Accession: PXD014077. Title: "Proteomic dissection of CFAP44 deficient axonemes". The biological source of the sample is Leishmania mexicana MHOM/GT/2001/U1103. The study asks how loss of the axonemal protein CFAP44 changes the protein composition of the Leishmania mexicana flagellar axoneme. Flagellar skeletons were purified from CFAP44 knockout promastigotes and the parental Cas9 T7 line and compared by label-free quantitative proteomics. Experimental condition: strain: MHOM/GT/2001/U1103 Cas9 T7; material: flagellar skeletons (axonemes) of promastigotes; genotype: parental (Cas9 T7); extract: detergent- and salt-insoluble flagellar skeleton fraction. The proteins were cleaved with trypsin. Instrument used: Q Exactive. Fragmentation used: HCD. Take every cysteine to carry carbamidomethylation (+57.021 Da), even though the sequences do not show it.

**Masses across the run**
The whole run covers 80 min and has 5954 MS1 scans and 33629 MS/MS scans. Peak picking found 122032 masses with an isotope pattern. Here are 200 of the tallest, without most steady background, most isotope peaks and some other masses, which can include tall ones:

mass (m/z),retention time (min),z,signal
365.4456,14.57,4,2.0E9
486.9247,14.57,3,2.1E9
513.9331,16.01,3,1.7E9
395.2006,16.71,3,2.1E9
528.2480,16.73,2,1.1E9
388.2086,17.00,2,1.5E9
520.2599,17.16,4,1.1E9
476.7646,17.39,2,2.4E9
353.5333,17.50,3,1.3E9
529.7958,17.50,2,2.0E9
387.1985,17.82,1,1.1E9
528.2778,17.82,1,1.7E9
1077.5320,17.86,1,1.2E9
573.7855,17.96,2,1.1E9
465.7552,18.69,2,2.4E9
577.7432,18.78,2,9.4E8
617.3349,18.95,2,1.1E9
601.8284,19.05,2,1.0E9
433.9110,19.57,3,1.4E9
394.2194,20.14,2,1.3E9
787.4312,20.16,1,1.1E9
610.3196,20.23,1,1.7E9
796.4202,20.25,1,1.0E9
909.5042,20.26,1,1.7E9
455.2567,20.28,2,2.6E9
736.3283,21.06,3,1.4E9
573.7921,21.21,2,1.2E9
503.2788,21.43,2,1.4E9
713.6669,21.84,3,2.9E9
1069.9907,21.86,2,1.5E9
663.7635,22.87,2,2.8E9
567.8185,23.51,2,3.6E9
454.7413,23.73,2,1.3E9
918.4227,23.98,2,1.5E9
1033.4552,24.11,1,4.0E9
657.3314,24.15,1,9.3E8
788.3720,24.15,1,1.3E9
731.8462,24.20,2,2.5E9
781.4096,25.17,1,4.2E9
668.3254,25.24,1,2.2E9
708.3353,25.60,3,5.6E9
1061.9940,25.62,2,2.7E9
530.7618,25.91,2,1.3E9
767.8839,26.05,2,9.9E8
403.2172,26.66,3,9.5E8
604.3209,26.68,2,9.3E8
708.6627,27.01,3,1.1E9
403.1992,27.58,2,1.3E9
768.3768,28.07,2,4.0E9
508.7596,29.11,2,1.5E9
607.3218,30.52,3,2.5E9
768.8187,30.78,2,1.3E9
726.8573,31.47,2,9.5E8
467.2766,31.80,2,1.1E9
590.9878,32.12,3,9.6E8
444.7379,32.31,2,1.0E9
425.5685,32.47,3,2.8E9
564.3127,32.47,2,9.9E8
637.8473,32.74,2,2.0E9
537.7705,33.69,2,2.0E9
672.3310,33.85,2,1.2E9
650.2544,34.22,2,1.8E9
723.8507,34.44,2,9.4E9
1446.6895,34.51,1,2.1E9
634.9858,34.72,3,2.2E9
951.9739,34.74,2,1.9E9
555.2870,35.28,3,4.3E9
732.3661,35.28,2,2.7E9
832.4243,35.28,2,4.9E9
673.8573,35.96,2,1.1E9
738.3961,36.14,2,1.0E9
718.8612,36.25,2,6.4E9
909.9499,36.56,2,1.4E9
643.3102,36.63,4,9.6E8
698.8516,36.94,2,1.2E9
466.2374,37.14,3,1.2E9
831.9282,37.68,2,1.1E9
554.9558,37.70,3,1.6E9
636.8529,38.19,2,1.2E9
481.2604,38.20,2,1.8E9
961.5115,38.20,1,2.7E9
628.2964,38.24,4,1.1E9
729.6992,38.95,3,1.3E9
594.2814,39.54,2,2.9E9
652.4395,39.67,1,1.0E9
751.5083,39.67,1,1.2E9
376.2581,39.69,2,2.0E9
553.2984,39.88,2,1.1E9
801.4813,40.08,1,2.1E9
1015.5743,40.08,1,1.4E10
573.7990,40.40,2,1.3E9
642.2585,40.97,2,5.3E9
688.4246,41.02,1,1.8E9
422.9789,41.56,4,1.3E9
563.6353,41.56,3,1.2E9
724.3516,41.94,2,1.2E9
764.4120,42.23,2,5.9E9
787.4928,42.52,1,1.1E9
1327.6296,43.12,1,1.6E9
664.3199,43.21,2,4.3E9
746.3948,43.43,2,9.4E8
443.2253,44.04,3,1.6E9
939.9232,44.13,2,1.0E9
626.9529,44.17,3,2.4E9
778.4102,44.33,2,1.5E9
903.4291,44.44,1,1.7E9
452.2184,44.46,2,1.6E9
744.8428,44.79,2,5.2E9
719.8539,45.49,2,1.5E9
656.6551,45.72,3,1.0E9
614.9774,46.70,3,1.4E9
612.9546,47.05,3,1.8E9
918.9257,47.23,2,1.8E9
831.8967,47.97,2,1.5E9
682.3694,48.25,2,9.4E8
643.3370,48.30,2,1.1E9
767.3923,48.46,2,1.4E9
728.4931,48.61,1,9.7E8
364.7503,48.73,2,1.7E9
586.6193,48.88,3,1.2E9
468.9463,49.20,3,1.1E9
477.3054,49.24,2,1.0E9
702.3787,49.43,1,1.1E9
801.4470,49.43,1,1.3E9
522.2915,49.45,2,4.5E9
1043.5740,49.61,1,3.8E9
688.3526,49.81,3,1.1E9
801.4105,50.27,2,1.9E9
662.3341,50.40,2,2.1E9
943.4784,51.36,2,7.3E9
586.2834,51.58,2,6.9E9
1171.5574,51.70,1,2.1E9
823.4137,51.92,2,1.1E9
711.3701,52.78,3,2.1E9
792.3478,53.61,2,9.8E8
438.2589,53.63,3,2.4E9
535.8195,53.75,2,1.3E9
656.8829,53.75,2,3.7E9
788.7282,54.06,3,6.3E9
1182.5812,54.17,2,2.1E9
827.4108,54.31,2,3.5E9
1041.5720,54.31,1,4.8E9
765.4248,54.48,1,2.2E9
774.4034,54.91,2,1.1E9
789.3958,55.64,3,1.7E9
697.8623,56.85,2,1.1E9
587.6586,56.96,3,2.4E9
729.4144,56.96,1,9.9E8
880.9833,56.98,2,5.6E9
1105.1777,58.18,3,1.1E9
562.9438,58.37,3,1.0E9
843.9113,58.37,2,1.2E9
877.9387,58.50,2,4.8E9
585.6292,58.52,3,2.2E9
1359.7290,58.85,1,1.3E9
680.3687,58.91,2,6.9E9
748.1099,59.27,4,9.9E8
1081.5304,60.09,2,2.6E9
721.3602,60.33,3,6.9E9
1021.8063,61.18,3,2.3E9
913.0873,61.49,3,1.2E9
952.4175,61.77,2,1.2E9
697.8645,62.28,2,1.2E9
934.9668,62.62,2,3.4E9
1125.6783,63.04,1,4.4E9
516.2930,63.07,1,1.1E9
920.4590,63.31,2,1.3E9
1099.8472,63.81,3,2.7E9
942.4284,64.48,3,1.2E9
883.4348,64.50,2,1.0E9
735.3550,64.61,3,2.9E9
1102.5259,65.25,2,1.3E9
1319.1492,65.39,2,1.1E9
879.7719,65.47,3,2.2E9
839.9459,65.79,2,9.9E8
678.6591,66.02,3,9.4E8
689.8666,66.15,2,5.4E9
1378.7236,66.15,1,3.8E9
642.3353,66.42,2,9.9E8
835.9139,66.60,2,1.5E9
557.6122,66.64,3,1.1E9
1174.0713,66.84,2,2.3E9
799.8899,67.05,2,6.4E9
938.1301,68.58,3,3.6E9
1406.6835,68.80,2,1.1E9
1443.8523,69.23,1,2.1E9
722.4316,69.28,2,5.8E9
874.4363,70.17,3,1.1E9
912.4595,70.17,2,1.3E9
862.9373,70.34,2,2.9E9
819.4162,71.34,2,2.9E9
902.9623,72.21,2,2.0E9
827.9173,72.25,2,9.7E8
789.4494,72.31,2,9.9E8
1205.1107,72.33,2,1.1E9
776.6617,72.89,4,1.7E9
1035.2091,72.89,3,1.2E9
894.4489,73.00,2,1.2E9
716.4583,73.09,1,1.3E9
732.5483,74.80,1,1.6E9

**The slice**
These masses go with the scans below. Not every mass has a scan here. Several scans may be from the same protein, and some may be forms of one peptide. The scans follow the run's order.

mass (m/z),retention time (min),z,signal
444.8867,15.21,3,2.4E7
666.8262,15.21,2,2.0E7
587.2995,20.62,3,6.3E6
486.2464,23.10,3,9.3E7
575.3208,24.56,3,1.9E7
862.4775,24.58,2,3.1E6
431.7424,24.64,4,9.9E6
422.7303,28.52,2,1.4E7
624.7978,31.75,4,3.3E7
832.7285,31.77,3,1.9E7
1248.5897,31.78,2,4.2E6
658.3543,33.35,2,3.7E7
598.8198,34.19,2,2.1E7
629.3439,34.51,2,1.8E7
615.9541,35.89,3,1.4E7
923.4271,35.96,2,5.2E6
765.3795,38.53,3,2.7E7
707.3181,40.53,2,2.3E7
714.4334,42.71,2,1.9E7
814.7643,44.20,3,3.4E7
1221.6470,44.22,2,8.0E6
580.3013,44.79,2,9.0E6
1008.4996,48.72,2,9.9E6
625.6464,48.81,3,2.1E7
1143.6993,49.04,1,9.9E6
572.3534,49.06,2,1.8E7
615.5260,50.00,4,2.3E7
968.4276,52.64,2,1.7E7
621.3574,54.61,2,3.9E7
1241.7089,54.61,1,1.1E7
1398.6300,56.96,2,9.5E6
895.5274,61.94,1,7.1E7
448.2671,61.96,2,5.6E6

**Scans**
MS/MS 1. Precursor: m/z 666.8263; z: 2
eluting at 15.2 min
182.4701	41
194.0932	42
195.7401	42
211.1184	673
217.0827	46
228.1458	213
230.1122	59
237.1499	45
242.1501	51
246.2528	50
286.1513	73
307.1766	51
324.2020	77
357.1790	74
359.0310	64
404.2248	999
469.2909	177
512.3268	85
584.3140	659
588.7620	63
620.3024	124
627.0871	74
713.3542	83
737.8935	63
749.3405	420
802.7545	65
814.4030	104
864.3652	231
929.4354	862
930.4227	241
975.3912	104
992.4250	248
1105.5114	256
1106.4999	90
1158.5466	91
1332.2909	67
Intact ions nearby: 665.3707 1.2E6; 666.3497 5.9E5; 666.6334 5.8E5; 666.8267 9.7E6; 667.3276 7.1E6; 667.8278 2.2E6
Possible peptides:
- ARLQDETDTQR	99%
Source protein: Uncharacterized protein (LMXM_16_1550, E9AQW8)
What each peak is:
211.12  b2-NH3+
217.08  int TD
228.15  b2+
230.11  int TQ
242.15  int LQ
286.15  y2-NH3+
324.20  b3-NH3+
357.18  b6++
404.22  y3+
469.29  b4+
584.31  b5+
620.30  y5+
713.35  b6+
749.34  y6+
814.40  b7+
864.37  y7+
929.44  b8+
975.39  y8-NH3+
992.43  y8+
1105.51  y9+
1158.55  b10+

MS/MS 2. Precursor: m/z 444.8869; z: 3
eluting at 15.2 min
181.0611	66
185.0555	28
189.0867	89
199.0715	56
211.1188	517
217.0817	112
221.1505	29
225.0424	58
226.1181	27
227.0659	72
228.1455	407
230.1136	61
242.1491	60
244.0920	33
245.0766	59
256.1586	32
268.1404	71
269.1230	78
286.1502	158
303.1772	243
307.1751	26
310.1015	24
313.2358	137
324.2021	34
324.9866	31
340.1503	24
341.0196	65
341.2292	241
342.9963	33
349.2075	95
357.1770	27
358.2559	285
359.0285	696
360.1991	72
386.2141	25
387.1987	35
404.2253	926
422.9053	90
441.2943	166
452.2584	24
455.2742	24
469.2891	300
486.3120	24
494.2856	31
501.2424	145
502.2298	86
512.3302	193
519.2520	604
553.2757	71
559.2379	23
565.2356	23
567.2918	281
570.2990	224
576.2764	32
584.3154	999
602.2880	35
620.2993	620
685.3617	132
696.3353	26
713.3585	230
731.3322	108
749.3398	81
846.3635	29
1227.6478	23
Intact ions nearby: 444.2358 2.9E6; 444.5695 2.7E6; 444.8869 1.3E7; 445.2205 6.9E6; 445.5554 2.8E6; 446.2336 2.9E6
The same neutral mass as scan 1, in a different charge state and at about the same time. Recurring here: that scan's b2+, b4+, b5+, b6+, y3+, y5+ and y6+.
Possible peptides:
- ARLQDETDTQR	99%
Source protein: Uncharacterized protein (LMXM_16_1550, E9AQW8)
What each peak is:
189.09  int TD-CO
199.07  int TD-H2O
211.12  b2-NH3+
217.08  int TD
227.07  int DE-H2O
228.15  b2+
230.11  int TQ
242.15  int LQ
244.09  int QD
245.08  int DE
286.15  y2-NH3+
303.18  y2+
313.24  a3+
324.20  b3-NH3+
341.23  b3+
357.18  int LQD
386.21  y3-H2O+
387.20  y3-NH3+
404.23  y3+
441.29  a4+
452.26  b4-NH3+
469.29  b4+
501.24  y4-H2O+
502.23  y4-NH3+
519.25  y4+
567.29  b5-NH3+
584.32  b5+
602.29  y5-H2O+
620.30  y5+
685.36  a6+
696.34  b6-NH3+
713.36  b6+
731.33  y6-H2O+
749.34  y6+
846.36  y7-H2O+

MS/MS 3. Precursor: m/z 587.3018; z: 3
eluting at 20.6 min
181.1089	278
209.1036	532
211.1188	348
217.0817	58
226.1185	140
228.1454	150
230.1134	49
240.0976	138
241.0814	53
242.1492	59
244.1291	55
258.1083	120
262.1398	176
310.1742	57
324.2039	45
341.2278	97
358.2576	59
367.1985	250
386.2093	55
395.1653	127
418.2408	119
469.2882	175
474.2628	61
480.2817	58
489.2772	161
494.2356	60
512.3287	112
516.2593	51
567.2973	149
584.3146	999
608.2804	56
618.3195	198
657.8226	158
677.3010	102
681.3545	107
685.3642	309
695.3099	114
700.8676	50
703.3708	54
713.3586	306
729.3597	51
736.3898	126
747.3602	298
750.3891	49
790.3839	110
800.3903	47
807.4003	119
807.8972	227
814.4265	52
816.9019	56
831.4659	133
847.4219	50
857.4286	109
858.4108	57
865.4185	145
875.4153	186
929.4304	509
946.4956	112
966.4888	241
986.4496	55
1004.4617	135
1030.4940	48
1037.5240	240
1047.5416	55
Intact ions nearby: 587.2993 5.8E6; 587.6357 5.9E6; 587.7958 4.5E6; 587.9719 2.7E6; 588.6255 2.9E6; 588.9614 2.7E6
Relative to scan 2, the neutral mass is about 427.24 Da heavier. Shared peaks include scan 2's b2+, b3+, b4+, b5+ and b6+. Moved by the same mass: that scan's y3+ to 831.47 (y7+ here), y4+ to 946.50 (y8+ here), y5+ to 1047.54 (y9+ here).
Possible peptides:
- ARLQDETDTQRLADK	99%
Source protein: Uncharacterized protein (LMXM_16_1550, E9AQW8)
What each peak is:
211.12  b2-NH3+
228.15  b2+
244.13  y2-H2O+
262.14  y2+
324.20  b3-NH3+
341.23  b3+
469.29  b4+
584.31  b5+
657.82  b11++
685.36  a6+
713.36  b6+
807.40  b14++
807.90  b14++ M+1
831.47  y7+
929.43  b8+
946.50  y8+
1047.54  y9+
Probable co-eluting peptide: GIEQEEATAAR (2+, m/z 587.79): y4+ 418.24, y5+ 489.28, y6+ 618.32, y7+ 747.36, y8+ 875.42, y9+ 1004.46

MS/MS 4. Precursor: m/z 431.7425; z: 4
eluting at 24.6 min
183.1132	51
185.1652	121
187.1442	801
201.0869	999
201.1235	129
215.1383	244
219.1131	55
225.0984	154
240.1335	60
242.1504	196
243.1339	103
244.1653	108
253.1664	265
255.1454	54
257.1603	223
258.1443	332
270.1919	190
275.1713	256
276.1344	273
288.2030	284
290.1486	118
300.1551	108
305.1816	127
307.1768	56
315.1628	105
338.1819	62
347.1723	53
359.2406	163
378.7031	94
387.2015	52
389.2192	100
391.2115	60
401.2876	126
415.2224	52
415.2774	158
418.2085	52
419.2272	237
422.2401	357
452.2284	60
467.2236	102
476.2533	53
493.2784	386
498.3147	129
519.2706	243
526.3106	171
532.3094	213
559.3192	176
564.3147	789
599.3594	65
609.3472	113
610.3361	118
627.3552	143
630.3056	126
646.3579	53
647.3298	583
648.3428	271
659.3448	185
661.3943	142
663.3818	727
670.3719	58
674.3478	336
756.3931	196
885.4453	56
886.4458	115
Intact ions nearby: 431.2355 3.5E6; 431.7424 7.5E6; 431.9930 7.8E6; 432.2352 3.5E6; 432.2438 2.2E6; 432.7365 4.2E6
Possible peptides:
- LRQQTVLESHINSAK	99%
Source protein: Uncharacterized protein (LMXM_16_1550, E9AQW8)
What each peak is:
201.12  y2-NH3+
253.17  b2-NH3+
255.15  b4-NH3++
258.14  y5-NH3++
270.19  b2+
305.18  y3+
378.70  y7++
419.23  y4+
498.31  a4+
526.31  b4+
532.31  y5+
599.36  a5+
609.35  b5-H2O+
610.34  b5-NH3+
627.36  b5+
756.39  y7+
885.45  y8+

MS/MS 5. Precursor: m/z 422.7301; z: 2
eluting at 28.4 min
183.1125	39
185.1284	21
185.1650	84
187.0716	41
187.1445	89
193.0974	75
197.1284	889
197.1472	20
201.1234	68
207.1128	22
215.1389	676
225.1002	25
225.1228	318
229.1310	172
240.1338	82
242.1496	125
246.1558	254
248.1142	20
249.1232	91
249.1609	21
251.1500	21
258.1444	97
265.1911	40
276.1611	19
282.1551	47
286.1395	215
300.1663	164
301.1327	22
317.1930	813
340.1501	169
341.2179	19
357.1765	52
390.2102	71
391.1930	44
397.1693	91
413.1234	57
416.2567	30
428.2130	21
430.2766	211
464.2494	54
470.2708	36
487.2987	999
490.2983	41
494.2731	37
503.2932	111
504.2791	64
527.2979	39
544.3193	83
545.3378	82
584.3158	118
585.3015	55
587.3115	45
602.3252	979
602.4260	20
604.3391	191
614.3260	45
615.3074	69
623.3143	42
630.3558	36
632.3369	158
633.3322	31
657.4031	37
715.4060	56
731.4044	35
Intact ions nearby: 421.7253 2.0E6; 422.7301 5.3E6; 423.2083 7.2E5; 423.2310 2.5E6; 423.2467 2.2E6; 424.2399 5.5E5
Possible peptides:
- ELDGLAAR	99%
Source protein: Uncharacterized protein (LMXM_16_1550, E9AQW8)
What each peak is:
185.13  int LA
215.14  a2+
225.12  b2-H2O+
229.13  y2-NH3+
246.16  y2+
286.14  int LDG
300.17  y3-NH3+
317.19  y3+
340.15  b3-H2O+
357.18  int DGLA
397.17  b4-H2O+
430.28  y4+
470.27  y5-NH3+
487.30  y5+
584.32  y6-H2O+
585.30  y6-NH3+
602.33  y6+
715.41  y7+
Probable co-eluting peptide: AGLTLTRN (2+, m/z 423.25): b3+ 242.15, y3+ 390.21, y4+ 503.29, y5+ 604.34

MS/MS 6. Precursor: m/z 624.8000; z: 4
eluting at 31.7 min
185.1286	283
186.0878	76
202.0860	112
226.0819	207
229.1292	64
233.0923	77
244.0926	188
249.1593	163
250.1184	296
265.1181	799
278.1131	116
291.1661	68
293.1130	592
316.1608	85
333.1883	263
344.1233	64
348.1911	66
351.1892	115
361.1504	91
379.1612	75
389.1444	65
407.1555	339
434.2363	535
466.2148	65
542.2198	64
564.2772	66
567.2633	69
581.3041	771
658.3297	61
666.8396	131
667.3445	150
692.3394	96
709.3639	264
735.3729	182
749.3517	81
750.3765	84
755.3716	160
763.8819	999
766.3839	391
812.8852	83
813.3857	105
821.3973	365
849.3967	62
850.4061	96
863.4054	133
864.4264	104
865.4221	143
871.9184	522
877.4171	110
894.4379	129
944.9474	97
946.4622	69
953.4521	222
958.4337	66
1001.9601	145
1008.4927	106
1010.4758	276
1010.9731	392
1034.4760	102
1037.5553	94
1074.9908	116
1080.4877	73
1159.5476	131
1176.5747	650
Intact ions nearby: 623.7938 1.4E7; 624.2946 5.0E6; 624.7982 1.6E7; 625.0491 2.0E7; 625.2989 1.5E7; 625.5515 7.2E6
Possible peptides:
- ALYENYTDGHRPANQGQFTSAR	99%
Source protein: Uncharacterized protein (LMXM_16_1550, E9AQW8)
What each peak is:
185.13  b2+
186.09  int AN
226.08  int EN-H2O
229.13  y2-NH3+
244.09  int EN
250.12  int NY-CO
265.12  int YT
278.11  int NY
293.11  int YE
316.16  y3-NH3+
333.19  y3+
348.19  b3+
351.19  int GHR
361.15  int NYT-H2O
379.16  int NYT
389.14  int YEN-H2O
407.16  int YEN
434.24  y4+
466.21  int DGHR
564.28  y5-NH3+
581.30  y5+
658.33  y12-NH3++
666.84  y12++
667.34  y12++ M+1
692.34  y6-NH3+
709.36  y6+
735.37  y13++
749.35  y7-NH3+
755.37  y14-NH3++
763.88  y14++
766.38  y7+
812.89  y15-NH3++
813.39  y15-NH3++ M+1
821.40  y15++
863.41  y16-NH3++
871.92  y16++
877.42  y8-NH3+
894.44  y8+
944.95  y17-NH3++
953.45  y17++
958.43  b17++
1001.96  y18-NH3++
1008.49  y9+
1010.48  y18++
1010.97  y18++ M+1
1074.99  y19++
1159.55  y11-NH3+
1176.57  y11+

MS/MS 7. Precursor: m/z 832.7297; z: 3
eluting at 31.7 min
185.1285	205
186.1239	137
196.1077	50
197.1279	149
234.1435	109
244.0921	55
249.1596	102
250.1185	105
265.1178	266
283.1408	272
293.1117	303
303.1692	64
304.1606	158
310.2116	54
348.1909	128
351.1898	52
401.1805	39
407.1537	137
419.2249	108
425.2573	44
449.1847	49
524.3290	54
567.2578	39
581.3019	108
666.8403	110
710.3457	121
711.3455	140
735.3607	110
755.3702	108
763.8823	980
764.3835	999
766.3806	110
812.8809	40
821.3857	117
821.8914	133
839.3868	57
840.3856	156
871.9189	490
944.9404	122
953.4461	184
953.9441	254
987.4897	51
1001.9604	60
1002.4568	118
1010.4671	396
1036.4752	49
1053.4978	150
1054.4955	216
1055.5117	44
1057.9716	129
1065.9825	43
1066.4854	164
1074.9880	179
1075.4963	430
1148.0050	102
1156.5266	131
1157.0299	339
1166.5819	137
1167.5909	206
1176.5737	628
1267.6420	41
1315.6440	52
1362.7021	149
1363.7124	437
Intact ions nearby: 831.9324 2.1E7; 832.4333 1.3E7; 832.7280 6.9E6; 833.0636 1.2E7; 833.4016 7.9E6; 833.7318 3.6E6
The same neutral mass as scan 6, in a different charge state and at about the same time. Recurring here: that scan's y12++, y13++, y14++, y15++, y16++, y17++, y18++ and y19++.
Possible peptides:
- ALYENYTDGHRPANQGQFTSAR	99%
Source protein: Uncharacterized protein (LMXM_16_1550, E9AQW8)
What each peak is:
185.13  b2+
244.09  int EN
265.12  int YT
283.14  int PAN
293.11  int YE
348.19  b3+
351.19  int GHR
407.15  int YEN
581.30  y5+
666.84  y12++
735.36  y13++
755.37  y14-NH3++
763.88  y14++
764.38  y14++ M+1
766.38  y7+
812.88  y15-NH3++
821.39  y15++
821.89  y15++ M+1
871.92  y16++
944.94  y17-NH3++
953.45  y17++
953.94  y17++ M+1
1001.96  y18-NH3++
1002.46  y18-NH3++ M+1
1010.47  y18++
1065.98  y19-H2O++
1066.49  y19-NH3++
1074.99  y19++
1075.50  y19++ M+1
1148.01  y20-NH3++
1156.53  y20++
1157.03  y20++ M+1
1176.57  y11+
1315.64  y12-NH3+

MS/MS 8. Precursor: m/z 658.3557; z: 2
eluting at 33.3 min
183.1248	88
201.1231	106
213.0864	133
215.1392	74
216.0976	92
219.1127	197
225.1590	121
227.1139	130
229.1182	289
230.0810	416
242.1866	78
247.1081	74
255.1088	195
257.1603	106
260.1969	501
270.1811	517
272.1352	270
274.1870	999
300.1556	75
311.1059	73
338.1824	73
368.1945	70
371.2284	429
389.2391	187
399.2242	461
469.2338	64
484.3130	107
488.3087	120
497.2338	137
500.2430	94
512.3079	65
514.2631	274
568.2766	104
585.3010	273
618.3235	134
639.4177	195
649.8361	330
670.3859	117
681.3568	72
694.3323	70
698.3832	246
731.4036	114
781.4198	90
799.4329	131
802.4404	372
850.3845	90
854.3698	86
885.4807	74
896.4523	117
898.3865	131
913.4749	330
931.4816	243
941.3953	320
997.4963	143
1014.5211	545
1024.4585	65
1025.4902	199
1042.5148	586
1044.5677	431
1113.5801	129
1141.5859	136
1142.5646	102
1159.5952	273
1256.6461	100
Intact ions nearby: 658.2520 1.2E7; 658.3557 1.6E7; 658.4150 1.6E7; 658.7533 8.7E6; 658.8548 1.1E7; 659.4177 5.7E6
Possible peptides:
- RDIEALTNEVR	99%
Source protein: Uncharacterized protein (LMXM_16_1550, E9AQW8)
What each peak is:
201.12  int DI-CO
215.14  int LT
216.10  int TN
229.12  int DI
255.11  b2-NH3+
257.16  y2-NH3+
272.14  b2+
274.19  y2+
368.19  b3-NH3+
497.23  b4-NH3+
500.24  y4-NH3+
514.26  b4+
568.28  b5-NH3+
585.30  b5+
618.32  y5+
649.84  prec-NH3++
670.39  a6+
681.36  b6-NH3+
698.38  b6+
731.40  y6+
781.42  b7-H2O+
799.43  b7+
802.44  y7+
885.48  a8+
896.45  b8-NH3+
913.47  b8+
931.48  y8+
1014.52  a9+
1025.49  b9-NH3+
1042.51  b9+
1044.57  y9+
1141.59  b10+
1142.56  y10-NH3+
1159.60  y10+

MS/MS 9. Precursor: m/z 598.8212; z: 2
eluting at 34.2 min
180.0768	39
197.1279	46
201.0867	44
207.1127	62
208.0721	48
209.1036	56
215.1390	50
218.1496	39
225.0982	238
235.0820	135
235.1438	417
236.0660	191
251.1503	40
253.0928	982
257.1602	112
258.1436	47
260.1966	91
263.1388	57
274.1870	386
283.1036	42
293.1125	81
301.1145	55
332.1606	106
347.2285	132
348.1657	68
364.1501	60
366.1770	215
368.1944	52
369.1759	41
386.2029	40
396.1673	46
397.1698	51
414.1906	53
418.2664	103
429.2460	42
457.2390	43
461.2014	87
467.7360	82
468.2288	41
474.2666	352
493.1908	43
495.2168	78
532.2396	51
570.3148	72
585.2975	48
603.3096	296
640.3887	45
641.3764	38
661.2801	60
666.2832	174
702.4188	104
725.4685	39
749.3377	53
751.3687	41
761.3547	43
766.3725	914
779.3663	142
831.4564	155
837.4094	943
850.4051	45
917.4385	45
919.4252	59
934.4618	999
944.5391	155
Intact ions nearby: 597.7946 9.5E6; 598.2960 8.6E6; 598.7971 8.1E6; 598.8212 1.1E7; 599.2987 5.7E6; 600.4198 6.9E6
Possible peptides:
- DHLEGNLASLK	90%
Source protein: Uncharacterized protein (LMXM_16_1550, E9AQW8)
What each peak is:
225.10  a2+
235.08  b2-H2O+
253.09  b2+
260.20  y2+
283.10  int EGN-H2O
301.11  int EGN
347.23  y3+
348.17  b3-H2O+
366.18  b3+
386.20  int NLAS
418.27  y4+
495.22  b4+
666.28  b6+
702.42  y7+
751.37  a7+
761.35  b7-H2O+
779.37  b7+
831.46  y8+
850.41  b8+
919.43  b9-H2O+
944.54  y9+
Probable co-eluting peptide: VYPAYEAEVR (2+, m/z 598.80): b2+ 263.14, y2+ 274.19, y4+ 474.27, y5+ 603.31, y6+ 766.37, y7+ 837.41, y8+ 934.46

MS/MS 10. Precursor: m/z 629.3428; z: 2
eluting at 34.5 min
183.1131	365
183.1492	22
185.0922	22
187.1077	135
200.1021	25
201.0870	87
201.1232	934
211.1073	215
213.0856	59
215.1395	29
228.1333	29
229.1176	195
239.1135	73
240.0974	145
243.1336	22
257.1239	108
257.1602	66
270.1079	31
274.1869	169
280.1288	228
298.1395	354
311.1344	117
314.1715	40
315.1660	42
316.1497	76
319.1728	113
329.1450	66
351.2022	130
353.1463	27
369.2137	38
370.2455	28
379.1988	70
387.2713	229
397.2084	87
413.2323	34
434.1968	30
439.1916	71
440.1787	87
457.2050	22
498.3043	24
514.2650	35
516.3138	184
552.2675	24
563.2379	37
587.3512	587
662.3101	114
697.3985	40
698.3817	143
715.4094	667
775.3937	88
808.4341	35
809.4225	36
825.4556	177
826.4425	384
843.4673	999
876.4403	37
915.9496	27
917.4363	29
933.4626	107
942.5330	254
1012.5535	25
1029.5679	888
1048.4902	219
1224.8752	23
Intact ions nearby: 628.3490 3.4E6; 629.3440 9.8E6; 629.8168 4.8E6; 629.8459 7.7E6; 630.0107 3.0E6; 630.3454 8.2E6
Possible peptides:
- EVSVQQAEIVR	99%
Source protein: Uncharacterized protein (LMXM_16_1550, E9AQW8)
What each peak is:
187.11  int VS
200.10  int QA
201.09  int AE
201.12  a2+
211.11  b2-H2O+
215.14  int EI-CO
228.13  int VQ
229.12  b2+
243.13  int EI
257.12  int QQ
257.16  y2-NH3+
274.19  y2+
298.14  b3-H2O+
311.13  int QAE-H2O
314.17  int AEI
315.17  int SVQ
316.15  b3+
329.15  int QAE
370.25  y3-NH3+
387.27  y3+
397.21  b4-H2O+
413.23  y7-H2O++
457.21  int QQAE
498.30  y4-H2O+
516.31  y4+
587.35  y5+
697.40  y6-H2O+
698.38  y6-NH3+
715.41  y6+
825.46  y7-H2O+
826.44  y7-NH3+
843.47  y7+
942.53  y8+
1029.57  y9+
Probable co-eluting peptide: LPDGTLVEDGSR (2+, m/z 629.82): y3+ 319.17, y4+ 434.20, y5+ 563.24, y6+ 662.31, y7+ 775.39, y8+ 876.44, y9+ 933.46, y10+ 1048.49

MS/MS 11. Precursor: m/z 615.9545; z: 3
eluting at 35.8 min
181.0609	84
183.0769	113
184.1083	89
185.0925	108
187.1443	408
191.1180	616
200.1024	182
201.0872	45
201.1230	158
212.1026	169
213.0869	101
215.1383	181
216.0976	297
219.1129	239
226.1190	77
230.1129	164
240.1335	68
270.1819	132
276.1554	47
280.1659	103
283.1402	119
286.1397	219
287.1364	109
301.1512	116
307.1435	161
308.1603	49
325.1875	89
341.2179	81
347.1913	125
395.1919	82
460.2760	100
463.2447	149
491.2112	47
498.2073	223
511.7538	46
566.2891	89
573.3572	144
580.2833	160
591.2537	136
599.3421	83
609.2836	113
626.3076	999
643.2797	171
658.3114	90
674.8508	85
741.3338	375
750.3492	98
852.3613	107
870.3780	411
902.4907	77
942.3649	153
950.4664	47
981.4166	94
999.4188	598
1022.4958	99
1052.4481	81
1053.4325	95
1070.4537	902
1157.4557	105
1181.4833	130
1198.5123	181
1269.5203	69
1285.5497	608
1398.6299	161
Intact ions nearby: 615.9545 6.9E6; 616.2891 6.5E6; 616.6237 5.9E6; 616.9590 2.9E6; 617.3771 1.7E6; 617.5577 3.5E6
Possible peptides:
- FAQTLSQAEEDYRCK	99%
Source protein: Uncharacterized protein (LMXM_16_1550, E9AQW8)
What each peak is:
183.08  int AE-H2O
187.14  int TL-CO
191.12  a2+
200.10  int AQ
201.09  int AE
201.12  int LS
212.10  int QT-H2O
215.14  int TL
216.10  int SQ
219.11  b2+
230.11  int QT
283.14  int AQT-H2O
287.14  int SQA
301.15  int AQT
307.14  y2+
463.24  y3+
491.21  y7-H2O++
591.25  y9-NH3++
609.28  y4-NH3+
626.31  y4+
643.28  y10++
741.33  y5+
750.35  y12++
852.36  y6-H2O+
870.38  y6+
981.42  y7-H2O+
999.42  y7+
1052.45  y8-H2O+
1053.43  y8-NH3+
1070.45  y8+
1181.48  y9-NH3+
1198.51  y9+
1285.55  y10+
1398.63  y11+

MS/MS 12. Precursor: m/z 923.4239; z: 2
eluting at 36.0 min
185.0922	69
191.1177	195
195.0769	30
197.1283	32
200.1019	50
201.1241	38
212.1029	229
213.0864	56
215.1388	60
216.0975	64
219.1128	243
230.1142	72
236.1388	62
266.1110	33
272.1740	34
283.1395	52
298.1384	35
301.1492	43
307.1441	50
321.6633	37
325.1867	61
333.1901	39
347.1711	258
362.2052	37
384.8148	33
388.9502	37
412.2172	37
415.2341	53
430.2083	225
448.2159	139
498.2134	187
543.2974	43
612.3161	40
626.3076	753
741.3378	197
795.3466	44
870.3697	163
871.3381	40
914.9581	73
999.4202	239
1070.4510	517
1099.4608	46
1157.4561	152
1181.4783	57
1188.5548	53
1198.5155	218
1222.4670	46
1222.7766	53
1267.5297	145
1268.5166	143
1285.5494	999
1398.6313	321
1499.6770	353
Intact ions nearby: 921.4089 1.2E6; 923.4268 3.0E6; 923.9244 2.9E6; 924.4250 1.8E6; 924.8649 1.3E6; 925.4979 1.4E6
Same neutral mass as scan 11, at another charge and at about the same time. The peaks in common include scan 11's y4+, y5+, y6+, y7+, y8+, y9+, y10+ and y11+.
Possible peptides:
- FAQTLSQAEEDYRCK	99%
Source protein: Uncharacterized protein (LMXM_16_1550, E9AQW8)
What each peak is:
191.12  a2+
197.13  int TL-H2O
200.10  int AQ
201.12  int LS
212.10  int QT-H2O
215.14  int TL
216.10  int SQ
219.11  b2+
230.11  int QT
283.14  int AQT-H2O
301.15  int AQT
307.14  y2+
347.17  b3+
430.21  b4-H2O+
448.22  b4+
543.30  b5-H2O+
626.31  y4+
741.34  y5+
870.37  y6+
999.42  y7+
1070.45  y8+
1181.48  y9-NH3+
1198.52  y9+
1267.53  y10-H2O+
1268.52  y10-NH3+
1285.55  y10+
1398.63  y11+
1499.68  y12+

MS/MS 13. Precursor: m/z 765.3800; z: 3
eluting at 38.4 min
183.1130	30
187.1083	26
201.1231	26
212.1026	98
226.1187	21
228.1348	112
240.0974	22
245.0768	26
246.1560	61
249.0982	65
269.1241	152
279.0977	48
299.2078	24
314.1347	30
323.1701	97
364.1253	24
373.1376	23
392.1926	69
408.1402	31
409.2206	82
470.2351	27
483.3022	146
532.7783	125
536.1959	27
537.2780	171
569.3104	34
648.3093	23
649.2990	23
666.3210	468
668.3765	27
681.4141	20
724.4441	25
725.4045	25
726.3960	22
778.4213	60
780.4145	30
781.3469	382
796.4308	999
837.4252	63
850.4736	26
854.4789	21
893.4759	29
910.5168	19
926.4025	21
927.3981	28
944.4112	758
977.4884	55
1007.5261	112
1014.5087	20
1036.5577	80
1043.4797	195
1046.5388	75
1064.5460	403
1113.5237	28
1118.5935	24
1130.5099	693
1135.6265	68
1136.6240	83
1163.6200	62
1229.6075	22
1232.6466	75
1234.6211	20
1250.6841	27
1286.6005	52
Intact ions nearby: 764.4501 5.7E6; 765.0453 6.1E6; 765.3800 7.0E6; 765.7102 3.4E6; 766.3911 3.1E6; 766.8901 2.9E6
Possible peptides:
- AGVVRPTDPNGVSVYDEQYAR selected as M+1	99%
Source protein: Uncharacterized protein (LMXM_16_1550, E9AQW8)
What each peak is:
187.11  int VS
212.10  int PN
228.13  b3+
245.08  int DE
246.16  y2+
269.12  int PNG
279.10  int YD
314.13  int PTD
373.14  int DEQ
392.19  y3-NH3+
408.14  int YDE
409.22  y3+
470.24  int RPTD
483.30  b5+
532.78  b11++
536.20  int YDEQ
537.28  y4+
648.31  y5-H2O+
649.30  y5-NH3+
666.32  y5+
778.42  b8-H2O+
781.35  y6+
796.43  b8+
893.48  b9+
926.40  y7-H2O+
927.40  y7-H2O+ M+1
944.41  y7+
1007.53  b10+
1036.56  a11+
1043.48  y8+
1046.54  b11-H2O+
1064.55  b11+
1130.51  y9+
1135.63  a12+
1136.62  a12+ M+1
1163.62  b12+
1232.65  b13-H2O+
1286.60  y11+

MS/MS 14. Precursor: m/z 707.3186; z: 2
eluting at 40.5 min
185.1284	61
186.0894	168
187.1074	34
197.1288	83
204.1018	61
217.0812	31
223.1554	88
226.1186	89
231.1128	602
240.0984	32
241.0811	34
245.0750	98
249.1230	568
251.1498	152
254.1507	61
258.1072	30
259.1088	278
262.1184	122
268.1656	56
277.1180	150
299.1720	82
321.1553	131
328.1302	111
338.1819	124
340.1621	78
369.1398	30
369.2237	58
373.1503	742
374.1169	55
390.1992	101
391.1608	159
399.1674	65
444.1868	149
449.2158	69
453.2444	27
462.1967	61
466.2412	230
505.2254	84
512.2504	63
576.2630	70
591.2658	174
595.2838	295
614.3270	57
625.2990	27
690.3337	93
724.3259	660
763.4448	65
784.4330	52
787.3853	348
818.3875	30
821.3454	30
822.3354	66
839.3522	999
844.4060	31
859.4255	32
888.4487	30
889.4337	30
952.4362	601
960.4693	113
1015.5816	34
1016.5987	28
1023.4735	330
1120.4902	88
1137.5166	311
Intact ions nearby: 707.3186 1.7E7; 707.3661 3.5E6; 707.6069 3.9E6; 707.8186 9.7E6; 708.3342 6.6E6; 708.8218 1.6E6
Possible peptides:
- EFNALDEEQYR	99%
Source protein: Uncharacterized protein (LMXM_16_1550, E9AQW8)
What each peak is:
185.13  int AL
217.08  int DE-CO
240.10  int EQ-H2O
245.08  int DE
249.12  a2+
258.11  int EQ
259.11  b2-H2O+
262.12  int FN
277.12  b2+
299.17  int NAL
321.16  y2-NH3+
338.18  y2+
373.15  b3-H2O+
374.12  int DEE
391.16  b3+
444.19  b4-H2O+
449.22  y3-NH3+
462.20  b4+
466.24  y3+
595.28  y4+
724.33  y5+
821.35  y6-H2O+
839.35  y6+
952.44  y7+
1023.47  y8+
1120.49  y9-NH3+
1137.52  y9+

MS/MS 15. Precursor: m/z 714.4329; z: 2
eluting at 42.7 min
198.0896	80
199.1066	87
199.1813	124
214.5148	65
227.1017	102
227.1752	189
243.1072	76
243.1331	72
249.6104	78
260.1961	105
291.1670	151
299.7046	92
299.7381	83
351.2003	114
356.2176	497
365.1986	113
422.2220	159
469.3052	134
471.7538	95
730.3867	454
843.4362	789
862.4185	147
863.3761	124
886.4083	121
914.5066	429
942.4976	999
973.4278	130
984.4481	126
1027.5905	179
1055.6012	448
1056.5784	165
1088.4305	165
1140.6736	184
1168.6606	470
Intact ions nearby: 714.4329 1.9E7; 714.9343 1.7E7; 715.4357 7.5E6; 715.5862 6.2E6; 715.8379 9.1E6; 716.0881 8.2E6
Possible peptides:
- QRITTENVILIK	65%
- another sequence or form	35%
Source protein: Uncharacterized protein (LMXM_16_1550, E9AQW8), if the peptide is right
What each peak is:
199.18  int IL-CO
227.18  int IL
260.20  y2+
365.20  b6++
422.22  b7++
471.75  b8++
843.44  b7+
914.51  a8+
942.50  b8+
1027.59  a9+
1055.60  b9+
1140.67  a10+
1168.66  b10+

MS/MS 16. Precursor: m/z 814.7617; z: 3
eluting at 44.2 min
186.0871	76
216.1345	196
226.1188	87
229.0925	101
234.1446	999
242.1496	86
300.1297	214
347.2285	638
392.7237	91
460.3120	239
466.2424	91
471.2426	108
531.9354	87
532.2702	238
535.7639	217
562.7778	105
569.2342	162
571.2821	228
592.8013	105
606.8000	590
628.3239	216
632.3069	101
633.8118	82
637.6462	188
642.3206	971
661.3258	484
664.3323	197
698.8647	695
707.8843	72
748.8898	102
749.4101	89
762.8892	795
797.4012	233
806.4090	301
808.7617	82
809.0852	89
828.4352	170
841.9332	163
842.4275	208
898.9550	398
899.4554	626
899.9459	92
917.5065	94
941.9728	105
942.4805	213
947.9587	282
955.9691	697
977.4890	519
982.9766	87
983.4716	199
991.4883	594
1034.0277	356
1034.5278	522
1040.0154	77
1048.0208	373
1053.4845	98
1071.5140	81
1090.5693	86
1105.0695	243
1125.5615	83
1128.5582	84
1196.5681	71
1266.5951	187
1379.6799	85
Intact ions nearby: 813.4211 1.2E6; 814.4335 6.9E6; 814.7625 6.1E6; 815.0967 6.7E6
Possible peptides:
- RLREQEEEAAALQSANNALLSK selected as M+1	99%
Source protein: Uncharacterized protein (LMXM_16_1550, E9AQW8)
What each peak is:
186.09  int AN
216.13  y2-H2O+
229.09  int NN
234.14  y2+
242.15  int LQ
300.13  int ANN
347.23  y3+
460.31  y4+
471.24  b7++
535.76  b8++
571.28  b9++
606.80  b10++
633.81  b11-NH3++
642.32  b11++
698.86  b12++
762.89  b13++
797.40  b14-H2O++
806.41  b14++
808.76  prec-NH3+++
841.93  b15++
842.43  b15++ M+1
898.96  b16++
899.46  b16++ M+1
917.51  y9+
955.97  b17++
982.98  b18-NH3++
983.47  b18-NH3++ M+1
991.49  b18++
1048.02  b19++
1053.48  b8-NH3+
1266.60  b11-NH3+
1379.68  b12-NH3+

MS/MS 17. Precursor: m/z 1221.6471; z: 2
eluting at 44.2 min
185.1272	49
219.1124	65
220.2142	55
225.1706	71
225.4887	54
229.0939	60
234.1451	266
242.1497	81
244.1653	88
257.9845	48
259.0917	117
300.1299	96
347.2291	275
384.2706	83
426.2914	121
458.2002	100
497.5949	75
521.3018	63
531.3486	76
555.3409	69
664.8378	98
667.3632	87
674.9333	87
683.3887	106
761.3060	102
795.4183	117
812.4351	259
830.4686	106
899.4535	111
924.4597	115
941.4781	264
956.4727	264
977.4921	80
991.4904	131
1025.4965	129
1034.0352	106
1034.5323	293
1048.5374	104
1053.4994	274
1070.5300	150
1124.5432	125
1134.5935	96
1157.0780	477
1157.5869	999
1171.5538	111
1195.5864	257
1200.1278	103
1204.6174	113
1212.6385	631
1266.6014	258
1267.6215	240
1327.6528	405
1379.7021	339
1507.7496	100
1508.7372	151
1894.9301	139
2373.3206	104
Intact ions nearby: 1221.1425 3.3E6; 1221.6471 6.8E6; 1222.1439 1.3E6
Possible peptides:
- RLREQEEEAAALQSANNALLSK selected as M+1	98%
Source protein: Uncharacterized protein (LMXM_16_1550, E9AQW8)
What each peak is:
185.13  int AL
229.09  int NN
234.15  y2+
242.15  int LQ
259.09  int EE
300.13  int ANN
347.23  y3+
426.29  b3+
531.35  y5+
555.34  b4+
683.39  b5+
795.42  b6-NH3+
812.44  b6+
830.47  y8+
924.46  b7-NH3+
941.48  b7+
991.49  b18++
1053.50  b8-NH3+
1070.53  b8+
1124.54  b9-NH3+
1134.59  y21-NH3++
1195.59  b10-NH3+
1212.64  prec-NH3++
1266.60  b11-NH3+
1379.70  b12-NH3+
1507.75  b13-NH3+

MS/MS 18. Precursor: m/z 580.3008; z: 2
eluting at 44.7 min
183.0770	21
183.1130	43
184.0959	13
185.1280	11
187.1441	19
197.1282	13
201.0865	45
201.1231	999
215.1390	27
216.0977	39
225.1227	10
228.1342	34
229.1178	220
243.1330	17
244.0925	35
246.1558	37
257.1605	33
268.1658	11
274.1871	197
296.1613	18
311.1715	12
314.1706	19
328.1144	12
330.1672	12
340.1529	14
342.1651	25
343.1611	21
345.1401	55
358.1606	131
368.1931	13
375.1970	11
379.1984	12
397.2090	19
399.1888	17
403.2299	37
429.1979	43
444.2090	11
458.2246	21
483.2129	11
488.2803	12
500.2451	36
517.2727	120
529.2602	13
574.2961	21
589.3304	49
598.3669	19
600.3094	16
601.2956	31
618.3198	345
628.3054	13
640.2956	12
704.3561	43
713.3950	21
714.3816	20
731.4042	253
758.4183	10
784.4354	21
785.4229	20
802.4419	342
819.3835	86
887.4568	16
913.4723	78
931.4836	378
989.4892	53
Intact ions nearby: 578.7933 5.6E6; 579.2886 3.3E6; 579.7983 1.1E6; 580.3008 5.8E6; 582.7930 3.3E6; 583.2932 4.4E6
Relative to scan 8, this peptide measures about 156.11 Da lighter. The peaks in common include scan 8's y2+, y5+, y6+, y7+ and y8+. Moved by the same mass: scan 8's b4+ to 358.16 (b3+ here), b5+ to 429.20 (b4+ here).
Possible peptides:
- DIEALTNEVR	99%
Source protein: Uncharacterized protein (LMXM_16_1550, E9AQW8)
What each peak is:
183.08  int EA-H2O
185.13  int AL
187.14  int LT-CO
197.13  int LT-H2O
201.09  int EA
201.12  a2+
215.14  int LT
216.10  int TN
225.12  int IE-H2O
229.12  b2+
243.13  int IE
244.09  int NE
257.16  y2-NH3+
274.19  y2+
296.16  int IEA-H2O
314.17  int IEA
330.17  a3+
340.15  b3-H2O+
343.16  int NEV
345.14  int TNE
358.16  b3+
403.23  y3+
429.20  b4+
444.21  int TNEV
458.22  int LTNE
500.25  y4-NH3+
517.27  y4+
600.31  y5-H2O+
601.30  y5-NH3+
618.32  y5+
713.40  y6-H2O+
714.38  y6-NH3+
731.40  y6+
784.44  y7-H2O+
802.44  y7+
913.47  y8-H2O+
931.48  y8+

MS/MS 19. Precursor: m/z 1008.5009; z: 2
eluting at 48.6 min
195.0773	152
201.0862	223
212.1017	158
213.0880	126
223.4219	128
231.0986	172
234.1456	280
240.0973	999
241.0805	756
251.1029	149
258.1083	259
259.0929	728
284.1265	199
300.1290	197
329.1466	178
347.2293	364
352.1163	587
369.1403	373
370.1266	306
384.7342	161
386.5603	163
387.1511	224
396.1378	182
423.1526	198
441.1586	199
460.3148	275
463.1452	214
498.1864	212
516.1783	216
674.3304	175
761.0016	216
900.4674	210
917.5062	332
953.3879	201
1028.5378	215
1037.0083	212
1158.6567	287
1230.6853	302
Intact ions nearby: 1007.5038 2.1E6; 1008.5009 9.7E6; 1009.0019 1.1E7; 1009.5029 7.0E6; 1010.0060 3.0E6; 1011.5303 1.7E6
Possible peptides:
- EQEEEAAALQSANNALLSK	90%
Source protein: Uncharacterized protein (LMXM_16_1550, E9AQW8)
What each peak is:
201.09  int EA
231.10  int EE-CO
234.15  y2+
240.10  b2-H2O+
241.08  b2-NH3+
258.11  b2+
259.09  int EE
300.13  int ANN
347.23  y3+
369.14  b3-H2O+
370.13  b3-NH3+
387.15  b3+
460.31  y4+
498.19  b4-H2O+
917.51  y9+
1028.54  y10-NH3+
1158.66  y11+

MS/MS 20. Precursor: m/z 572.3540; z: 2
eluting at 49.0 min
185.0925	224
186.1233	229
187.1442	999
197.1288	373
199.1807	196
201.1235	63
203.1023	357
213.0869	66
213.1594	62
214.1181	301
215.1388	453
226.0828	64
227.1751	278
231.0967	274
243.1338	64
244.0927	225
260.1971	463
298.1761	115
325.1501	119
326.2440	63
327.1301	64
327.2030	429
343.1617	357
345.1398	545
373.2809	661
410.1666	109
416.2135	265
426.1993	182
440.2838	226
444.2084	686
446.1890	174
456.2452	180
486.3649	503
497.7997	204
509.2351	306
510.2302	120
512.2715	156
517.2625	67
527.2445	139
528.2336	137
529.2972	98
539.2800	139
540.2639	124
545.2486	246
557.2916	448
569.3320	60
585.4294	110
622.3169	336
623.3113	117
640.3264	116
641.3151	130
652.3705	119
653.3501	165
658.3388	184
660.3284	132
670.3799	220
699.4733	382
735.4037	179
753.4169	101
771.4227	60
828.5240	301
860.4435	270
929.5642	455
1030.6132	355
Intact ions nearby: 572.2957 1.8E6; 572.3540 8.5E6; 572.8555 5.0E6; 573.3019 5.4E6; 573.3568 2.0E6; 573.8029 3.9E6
Possible peptides:
- ITTENVILIK	99%
Source protein: Uncharacterized protein (LMXM_16_1550, E9AQW8)
What each peak is:
187.14  a2+
197.13  b2-H2O+
215.14  b2+
260.20  y2+
298.18  b3-H2O+
325.15  int ENV-H2O
326.24  int VIL
327.13  int TEN-H2O
327.20  int NVI
343.16  int ENV
345.14  int TEN
373.28  y3+
440.28  int NVIL
444.21  int TENV
446.19  int TTEN
456.25  int ENVI
486.36  y4+
585.43  y5+
640.33  b6-H2O+
641.32  b6-NH3+
658.34  b6+
699.47  y6+
753.42  b7-H2O+
771.42  b7+
828.52  y7+
929.56  y8+
1030.61  y9+

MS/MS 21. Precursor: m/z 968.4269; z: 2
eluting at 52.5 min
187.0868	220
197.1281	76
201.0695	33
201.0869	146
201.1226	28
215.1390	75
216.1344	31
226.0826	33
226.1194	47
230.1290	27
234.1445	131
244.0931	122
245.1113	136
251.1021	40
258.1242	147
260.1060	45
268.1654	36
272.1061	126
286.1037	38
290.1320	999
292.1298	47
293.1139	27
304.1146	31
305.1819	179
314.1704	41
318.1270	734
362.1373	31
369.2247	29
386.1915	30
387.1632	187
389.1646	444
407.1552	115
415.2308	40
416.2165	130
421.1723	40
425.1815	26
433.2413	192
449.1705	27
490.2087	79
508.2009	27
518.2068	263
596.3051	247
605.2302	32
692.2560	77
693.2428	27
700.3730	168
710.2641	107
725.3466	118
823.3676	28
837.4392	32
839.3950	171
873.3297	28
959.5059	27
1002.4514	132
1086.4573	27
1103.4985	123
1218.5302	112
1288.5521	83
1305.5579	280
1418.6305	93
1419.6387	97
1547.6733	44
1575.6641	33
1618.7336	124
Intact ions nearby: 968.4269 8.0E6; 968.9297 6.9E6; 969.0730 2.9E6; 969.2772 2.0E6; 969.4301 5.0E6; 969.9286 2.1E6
Possible peptides:
- MWAEISDTYNEYQASK	99%
Source protein: Uncharacterized protein (LMXM_16_1550, E9AQW8)
What each peak is:
201.09  int AE
201.12  int IS
216.13  y2-H2O+
226.08  int NE-H2O
230.13  int WA-CO
234.14  y2+
244.09  int NE
258.12  int WA
286.10  int SDT-H2O
290.13  a2+
292.13  int YQ
293.11  int EY
304.11  int SDT
305.18  y3+
314.17  int AEI
318.13  b2+
387.16  int WAE
389.16  b3+
407.16  int YNE
415.23  y4-H2O+
416.22  y4-NH3+
421.17  int EYQ
433.24  y4+
490.21  a4+
508.20  int TYNE
518.21  b4+
596.31  y5+
725.35  y6+
839.40  y7+
1002.45  y8+
1103.50  y9+
1218.53  y10+
1305.56  y11+
1418.63  y12+
1419.64  y12+ M+1
1547.67  y13+
1618.73  y14+

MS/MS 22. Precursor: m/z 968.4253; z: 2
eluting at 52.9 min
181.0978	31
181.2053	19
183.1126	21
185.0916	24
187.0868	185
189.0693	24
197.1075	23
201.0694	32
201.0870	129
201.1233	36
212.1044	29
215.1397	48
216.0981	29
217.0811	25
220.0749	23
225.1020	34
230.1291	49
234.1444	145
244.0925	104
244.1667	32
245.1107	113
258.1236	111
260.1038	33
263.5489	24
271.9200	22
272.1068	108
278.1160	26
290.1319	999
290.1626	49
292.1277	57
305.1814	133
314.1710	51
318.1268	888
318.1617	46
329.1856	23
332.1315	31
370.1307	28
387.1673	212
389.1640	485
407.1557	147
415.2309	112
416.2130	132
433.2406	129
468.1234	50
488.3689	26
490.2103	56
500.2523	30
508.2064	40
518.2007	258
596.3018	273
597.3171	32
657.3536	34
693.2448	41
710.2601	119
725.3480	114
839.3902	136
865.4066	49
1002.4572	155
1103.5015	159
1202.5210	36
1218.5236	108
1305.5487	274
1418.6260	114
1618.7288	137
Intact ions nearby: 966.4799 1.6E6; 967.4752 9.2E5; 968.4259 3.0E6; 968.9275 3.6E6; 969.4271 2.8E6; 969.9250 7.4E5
The same precursor as scan 21 and at about the same time. Recurring here: that scan's y6+, y7+, y8+, y9+, y10+, y11+, y12+ and y14+.
Possible peptides:
- MWAEISDTYNEYQASK	99%
Source protein: Uncharacterized protein (LMXM_16_1550, E9AQW8)
What each peak is:
183.11  int IS-H2O
201.09  int AE
201.12  int IS
216.10  int NE-CO
217.08  int DT
230.13  int WA-CO
234.14  y2+
244.09  int NE
258.12  int WA
290.13  a2+
292.13  int YQ
305.18  y3+
314.17  int AEI
318.13  b2+
387.17  int WAE
389.16  b3+
407.16  int YNE
415.23  y4-H2O+
416.21  y4-NH3+
433.24  y4+
490.21  a4+
500.25  int WAEI
508.21  int TYNE
518.20  b4+
596.30  y5+
725.35  y6+
839.39  y7+
1002.46  y8+
1103.50  y9+
1218.52  y10+
1305.55  y11+
1418.63  y12+
1618.73  y14+

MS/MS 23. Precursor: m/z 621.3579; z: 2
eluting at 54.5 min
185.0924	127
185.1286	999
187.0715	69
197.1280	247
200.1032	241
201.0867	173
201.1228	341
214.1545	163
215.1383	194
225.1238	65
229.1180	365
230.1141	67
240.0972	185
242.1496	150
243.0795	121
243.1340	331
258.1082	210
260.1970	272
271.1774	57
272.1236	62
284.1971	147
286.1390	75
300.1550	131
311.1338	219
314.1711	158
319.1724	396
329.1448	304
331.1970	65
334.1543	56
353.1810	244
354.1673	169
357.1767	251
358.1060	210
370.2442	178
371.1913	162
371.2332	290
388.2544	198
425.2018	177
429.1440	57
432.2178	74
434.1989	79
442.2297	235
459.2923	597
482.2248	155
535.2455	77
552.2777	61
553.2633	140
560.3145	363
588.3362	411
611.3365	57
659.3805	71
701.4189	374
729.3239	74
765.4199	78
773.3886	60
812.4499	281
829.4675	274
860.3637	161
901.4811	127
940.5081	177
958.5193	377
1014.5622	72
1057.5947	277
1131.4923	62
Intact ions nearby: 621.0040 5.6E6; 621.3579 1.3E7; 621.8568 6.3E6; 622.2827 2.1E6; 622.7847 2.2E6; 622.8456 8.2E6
Possible peptides:
- AIVEQLEAQLK	99%
Source protein: Uncharacterized protein (LMXM_16_1550, E9AQW8)
What each peak is:
185.13  b2+
260.20  y2+
284.20  b3+
311.13  int EAQ-H2O
314.17  int LEA
329.14  int EAQ
353.18  int EQL-H2O
357.18  int VEQ
370.24  y3-H2O+
371.19  int EQL
371.23  y3-NH3+
388.25  y3+
442.23  int QLEA
459.29  y4+
588.34  y5+
701.42  y6+
765.42  b7-H2O+
812.45  y7-NH3+
940.51  y8-H2O+
958.52  y8+
1057.59  y9+
Probable co-eluting peptide: LGTQLEGFINQVGAERK (3+, m/z 620.67): y5+ 560.31, y6+ 659.38, y8+ 901.48, y9+ 1014.56

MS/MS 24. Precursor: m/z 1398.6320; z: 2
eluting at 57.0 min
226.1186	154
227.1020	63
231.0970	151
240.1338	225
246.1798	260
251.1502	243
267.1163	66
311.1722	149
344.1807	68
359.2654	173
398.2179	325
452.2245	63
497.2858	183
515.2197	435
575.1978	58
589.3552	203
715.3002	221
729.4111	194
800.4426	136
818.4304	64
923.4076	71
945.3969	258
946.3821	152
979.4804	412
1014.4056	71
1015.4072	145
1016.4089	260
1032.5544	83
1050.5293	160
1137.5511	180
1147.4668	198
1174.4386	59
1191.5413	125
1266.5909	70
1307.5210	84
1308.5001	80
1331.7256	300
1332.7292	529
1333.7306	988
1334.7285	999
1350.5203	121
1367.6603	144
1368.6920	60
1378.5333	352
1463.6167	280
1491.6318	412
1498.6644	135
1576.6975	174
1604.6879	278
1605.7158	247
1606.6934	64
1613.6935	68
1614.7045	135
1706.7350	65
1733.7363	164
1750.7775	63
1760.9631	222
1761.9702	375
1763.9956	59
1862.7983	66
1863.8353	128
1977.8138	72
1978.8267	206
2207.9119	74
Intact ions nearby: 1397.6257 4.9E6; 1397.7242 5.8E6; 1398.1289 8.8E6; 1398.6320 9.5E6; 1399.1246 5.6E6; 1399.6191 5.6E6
Possible peptides:
- ERNDAETEAMCAIIEEDNDTEIVK selected as M+1	98%
Source protein: Uncharacterized protein (LMXM_16_1550, E9AQW8)
What each peak is:
246.18  y2+
344.18  int TEI
359.27  y3+
515.22  b4+
589.36  y5+
715.30  b6+
818.43  y7+
945.40  b8+
1016.41  b9+
1147.47  b10+
1191.54  y10+
1307.52  b11+
1378.53  b12+
1463.62  a13+
1491.63  b13+
1604.69  b14+
1733.74  b15+
1862.80  b16+
1977.81  b17+
1978.83  b17+ M+1

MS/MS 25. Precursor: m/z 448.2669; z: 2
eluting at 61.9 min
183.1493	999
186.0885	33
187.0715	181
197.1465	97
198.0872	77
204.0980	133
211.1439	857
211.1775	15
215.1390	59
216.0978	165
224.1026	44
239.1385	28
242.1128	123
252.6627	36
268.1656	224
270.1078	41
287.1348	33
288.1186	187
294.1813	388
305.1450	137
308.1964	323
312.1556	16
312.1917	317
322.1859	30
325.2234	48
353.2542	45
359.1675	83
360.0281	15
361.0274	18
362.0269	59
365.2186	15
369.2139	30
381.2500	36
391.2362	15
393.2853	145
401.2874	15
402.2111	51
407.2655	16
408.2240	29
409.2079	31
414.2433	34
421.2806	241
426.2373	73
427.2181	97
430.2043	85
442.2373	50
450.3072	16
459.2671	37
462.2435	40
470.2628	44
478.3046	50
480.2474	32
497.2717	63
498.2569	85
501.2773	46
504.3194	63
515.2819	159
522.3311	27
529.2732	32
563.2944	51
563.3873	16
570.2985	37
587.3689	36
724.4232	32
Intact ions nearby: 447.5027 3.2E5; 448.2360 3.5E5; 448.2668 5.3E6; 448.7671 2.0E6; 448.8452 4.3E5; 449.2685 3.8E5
Possible peptides:
- GLPLPITNA	99%
Source protein: Uncharacterized protein (LMXM_16_1550, E9AQW8)
What each peak is:
186.09  y2-H2O+
187.07  y2-NH3+
204.10  y2+
268.17  b3+
287.13  y3-H2O+
288.12  y3-NH3+
305.15  y3+
353.25  a4+
381.25  b4+
450.31  a5+
478.30  b5+
497.27  y5-H2O+
498.26  y5-NH3+
515.28  y5+

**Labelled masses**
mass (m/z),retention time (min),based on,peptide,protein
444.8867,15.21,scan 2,ARLQDETDTQR,Uncharacterized protein (E9AQW8)
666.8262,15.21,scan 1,ARLQDETDTQR,Uncharacterized protein (E9AQW8)
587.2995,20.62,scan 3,ARLQDETDTQRLADK,Uncharacterized protein (E9AQW8)
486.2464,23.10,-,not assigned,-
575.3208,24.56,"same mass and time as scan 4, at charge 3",LRQQTVLESHINSAK,Uncharacterized protein (E9AQW8)
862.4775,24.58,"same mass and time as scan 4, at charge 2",LRQQTVLESHINSAK,Uncharacterized protein (E9AQW8)
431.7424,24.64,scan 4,LRQQTVLESHINSAK,Uncharacterized protein (E9AQW8)
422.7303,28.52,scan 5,ELDGLAAR,Uncharacterized protein (E9AQW8)
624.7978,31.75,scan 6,ALYENYTDGHRPANQGQFTSAR,Uncharacterized protein (E9AQW8)
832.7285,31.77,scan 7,ALYENYTDGHRPANQGQFTSAR,Uncharacterized protein (E9AQW8)
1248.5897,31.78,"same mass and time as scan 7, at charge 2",ALYENYTDGHRPANQGQFTSAR,Uncharacterized protein (E9AQW8)
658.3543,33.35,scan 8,RDIEALTNEVR,Uncharacterized protein (E9AQW8)
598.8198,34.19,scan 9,DHLEGNLASLK,Uncharacterized protein (E9AQW8)
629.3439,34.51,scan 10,EVSVQQAEIVR,Uncharacterized protein (E9AQW8)
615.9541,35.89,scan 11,FAQTLSQAEEDYRCK,Uncharacterized protein (E9AQW8)
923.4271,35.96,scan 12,FAQTLSQAEEDYRCK,Uncharacterized protein (E9AQW8)
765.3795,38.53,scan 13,AGVVRPTDPNGVSVYDEQYAR selected as M+1,Uncharacterized protein (E9AQW8)
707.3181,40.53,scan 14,EFNALDEEQYR,Uncharacterized protein (E9AQW8)
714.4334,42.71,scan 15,QRITTENVILIK (uncertain),"Uncharacterized protein (E9AQW8), if the peptide is right"
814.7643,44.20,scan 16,RLREQEEEAAALQSANNALLSK selected as M+1,Uncharacterized protein (E9AQW8)
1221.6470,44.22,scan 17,RLREQEEEAAALQSANNALLSK selected as M+1,Uncharacterized protein (E9AQW8)
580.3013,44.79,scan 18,DIEALTNEVR,Uncharacterized protein (E9AQW8)
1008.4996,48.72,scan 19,EQEEEAAALQSANNALLSK,Uncharacterized protein (E9AQW8)
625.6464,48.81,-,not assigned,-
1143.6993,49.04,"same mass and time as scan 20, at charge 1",ITTENVILIK,Uncharacterized protein (E9AQW8)
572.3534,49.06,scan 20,ITTENVILIK,Uncharacterized protein (E9AQW8)
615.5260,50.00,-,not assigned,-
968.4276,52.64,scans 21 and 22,MWAEISDTYNEYQASK,Uncharacterized protein (E9AQW8)
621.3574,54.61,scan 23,AIVEQLEAQLK,Uncharacterized protein (E9AQW8)
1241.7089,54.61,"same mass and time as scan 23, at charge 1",AIVEQLEAQLK,Uncharacterized protein (E9AQW8)
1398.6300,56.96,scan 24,ERNDAETEAMCAIIEEDNDTEIVK selected as M+1,Uncharacterized protein (E9AQW8)
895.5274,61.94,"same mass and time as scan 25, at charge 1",GLPLPITNA,Uncharacterized protein (E9AQW8)
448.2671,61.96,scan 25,GLPLPITNA,Uncharacterized protein (E9AQW8)

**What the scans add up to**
- Scans 1, 2, 3, 4, 5, 6, 7, 8, 9, 10, 11, 12, 13, 14, 16, 17, 18, 19, 20, 21, 22, 23, 24 and 25: 19 peptides of Uncharacterized protein (LMXM_16_1550, E9AQW8). These scans cover residues 787-801, 828-842, 848-858, 864-887, 895-916, 935-960, 1049-1056, 1067-1082, 1093-1114, 1128-1138, 1155-1164, 1180-1211, 1214-1224 and 1227-1235 of its 1235 residues. Scan 15 may belong here too.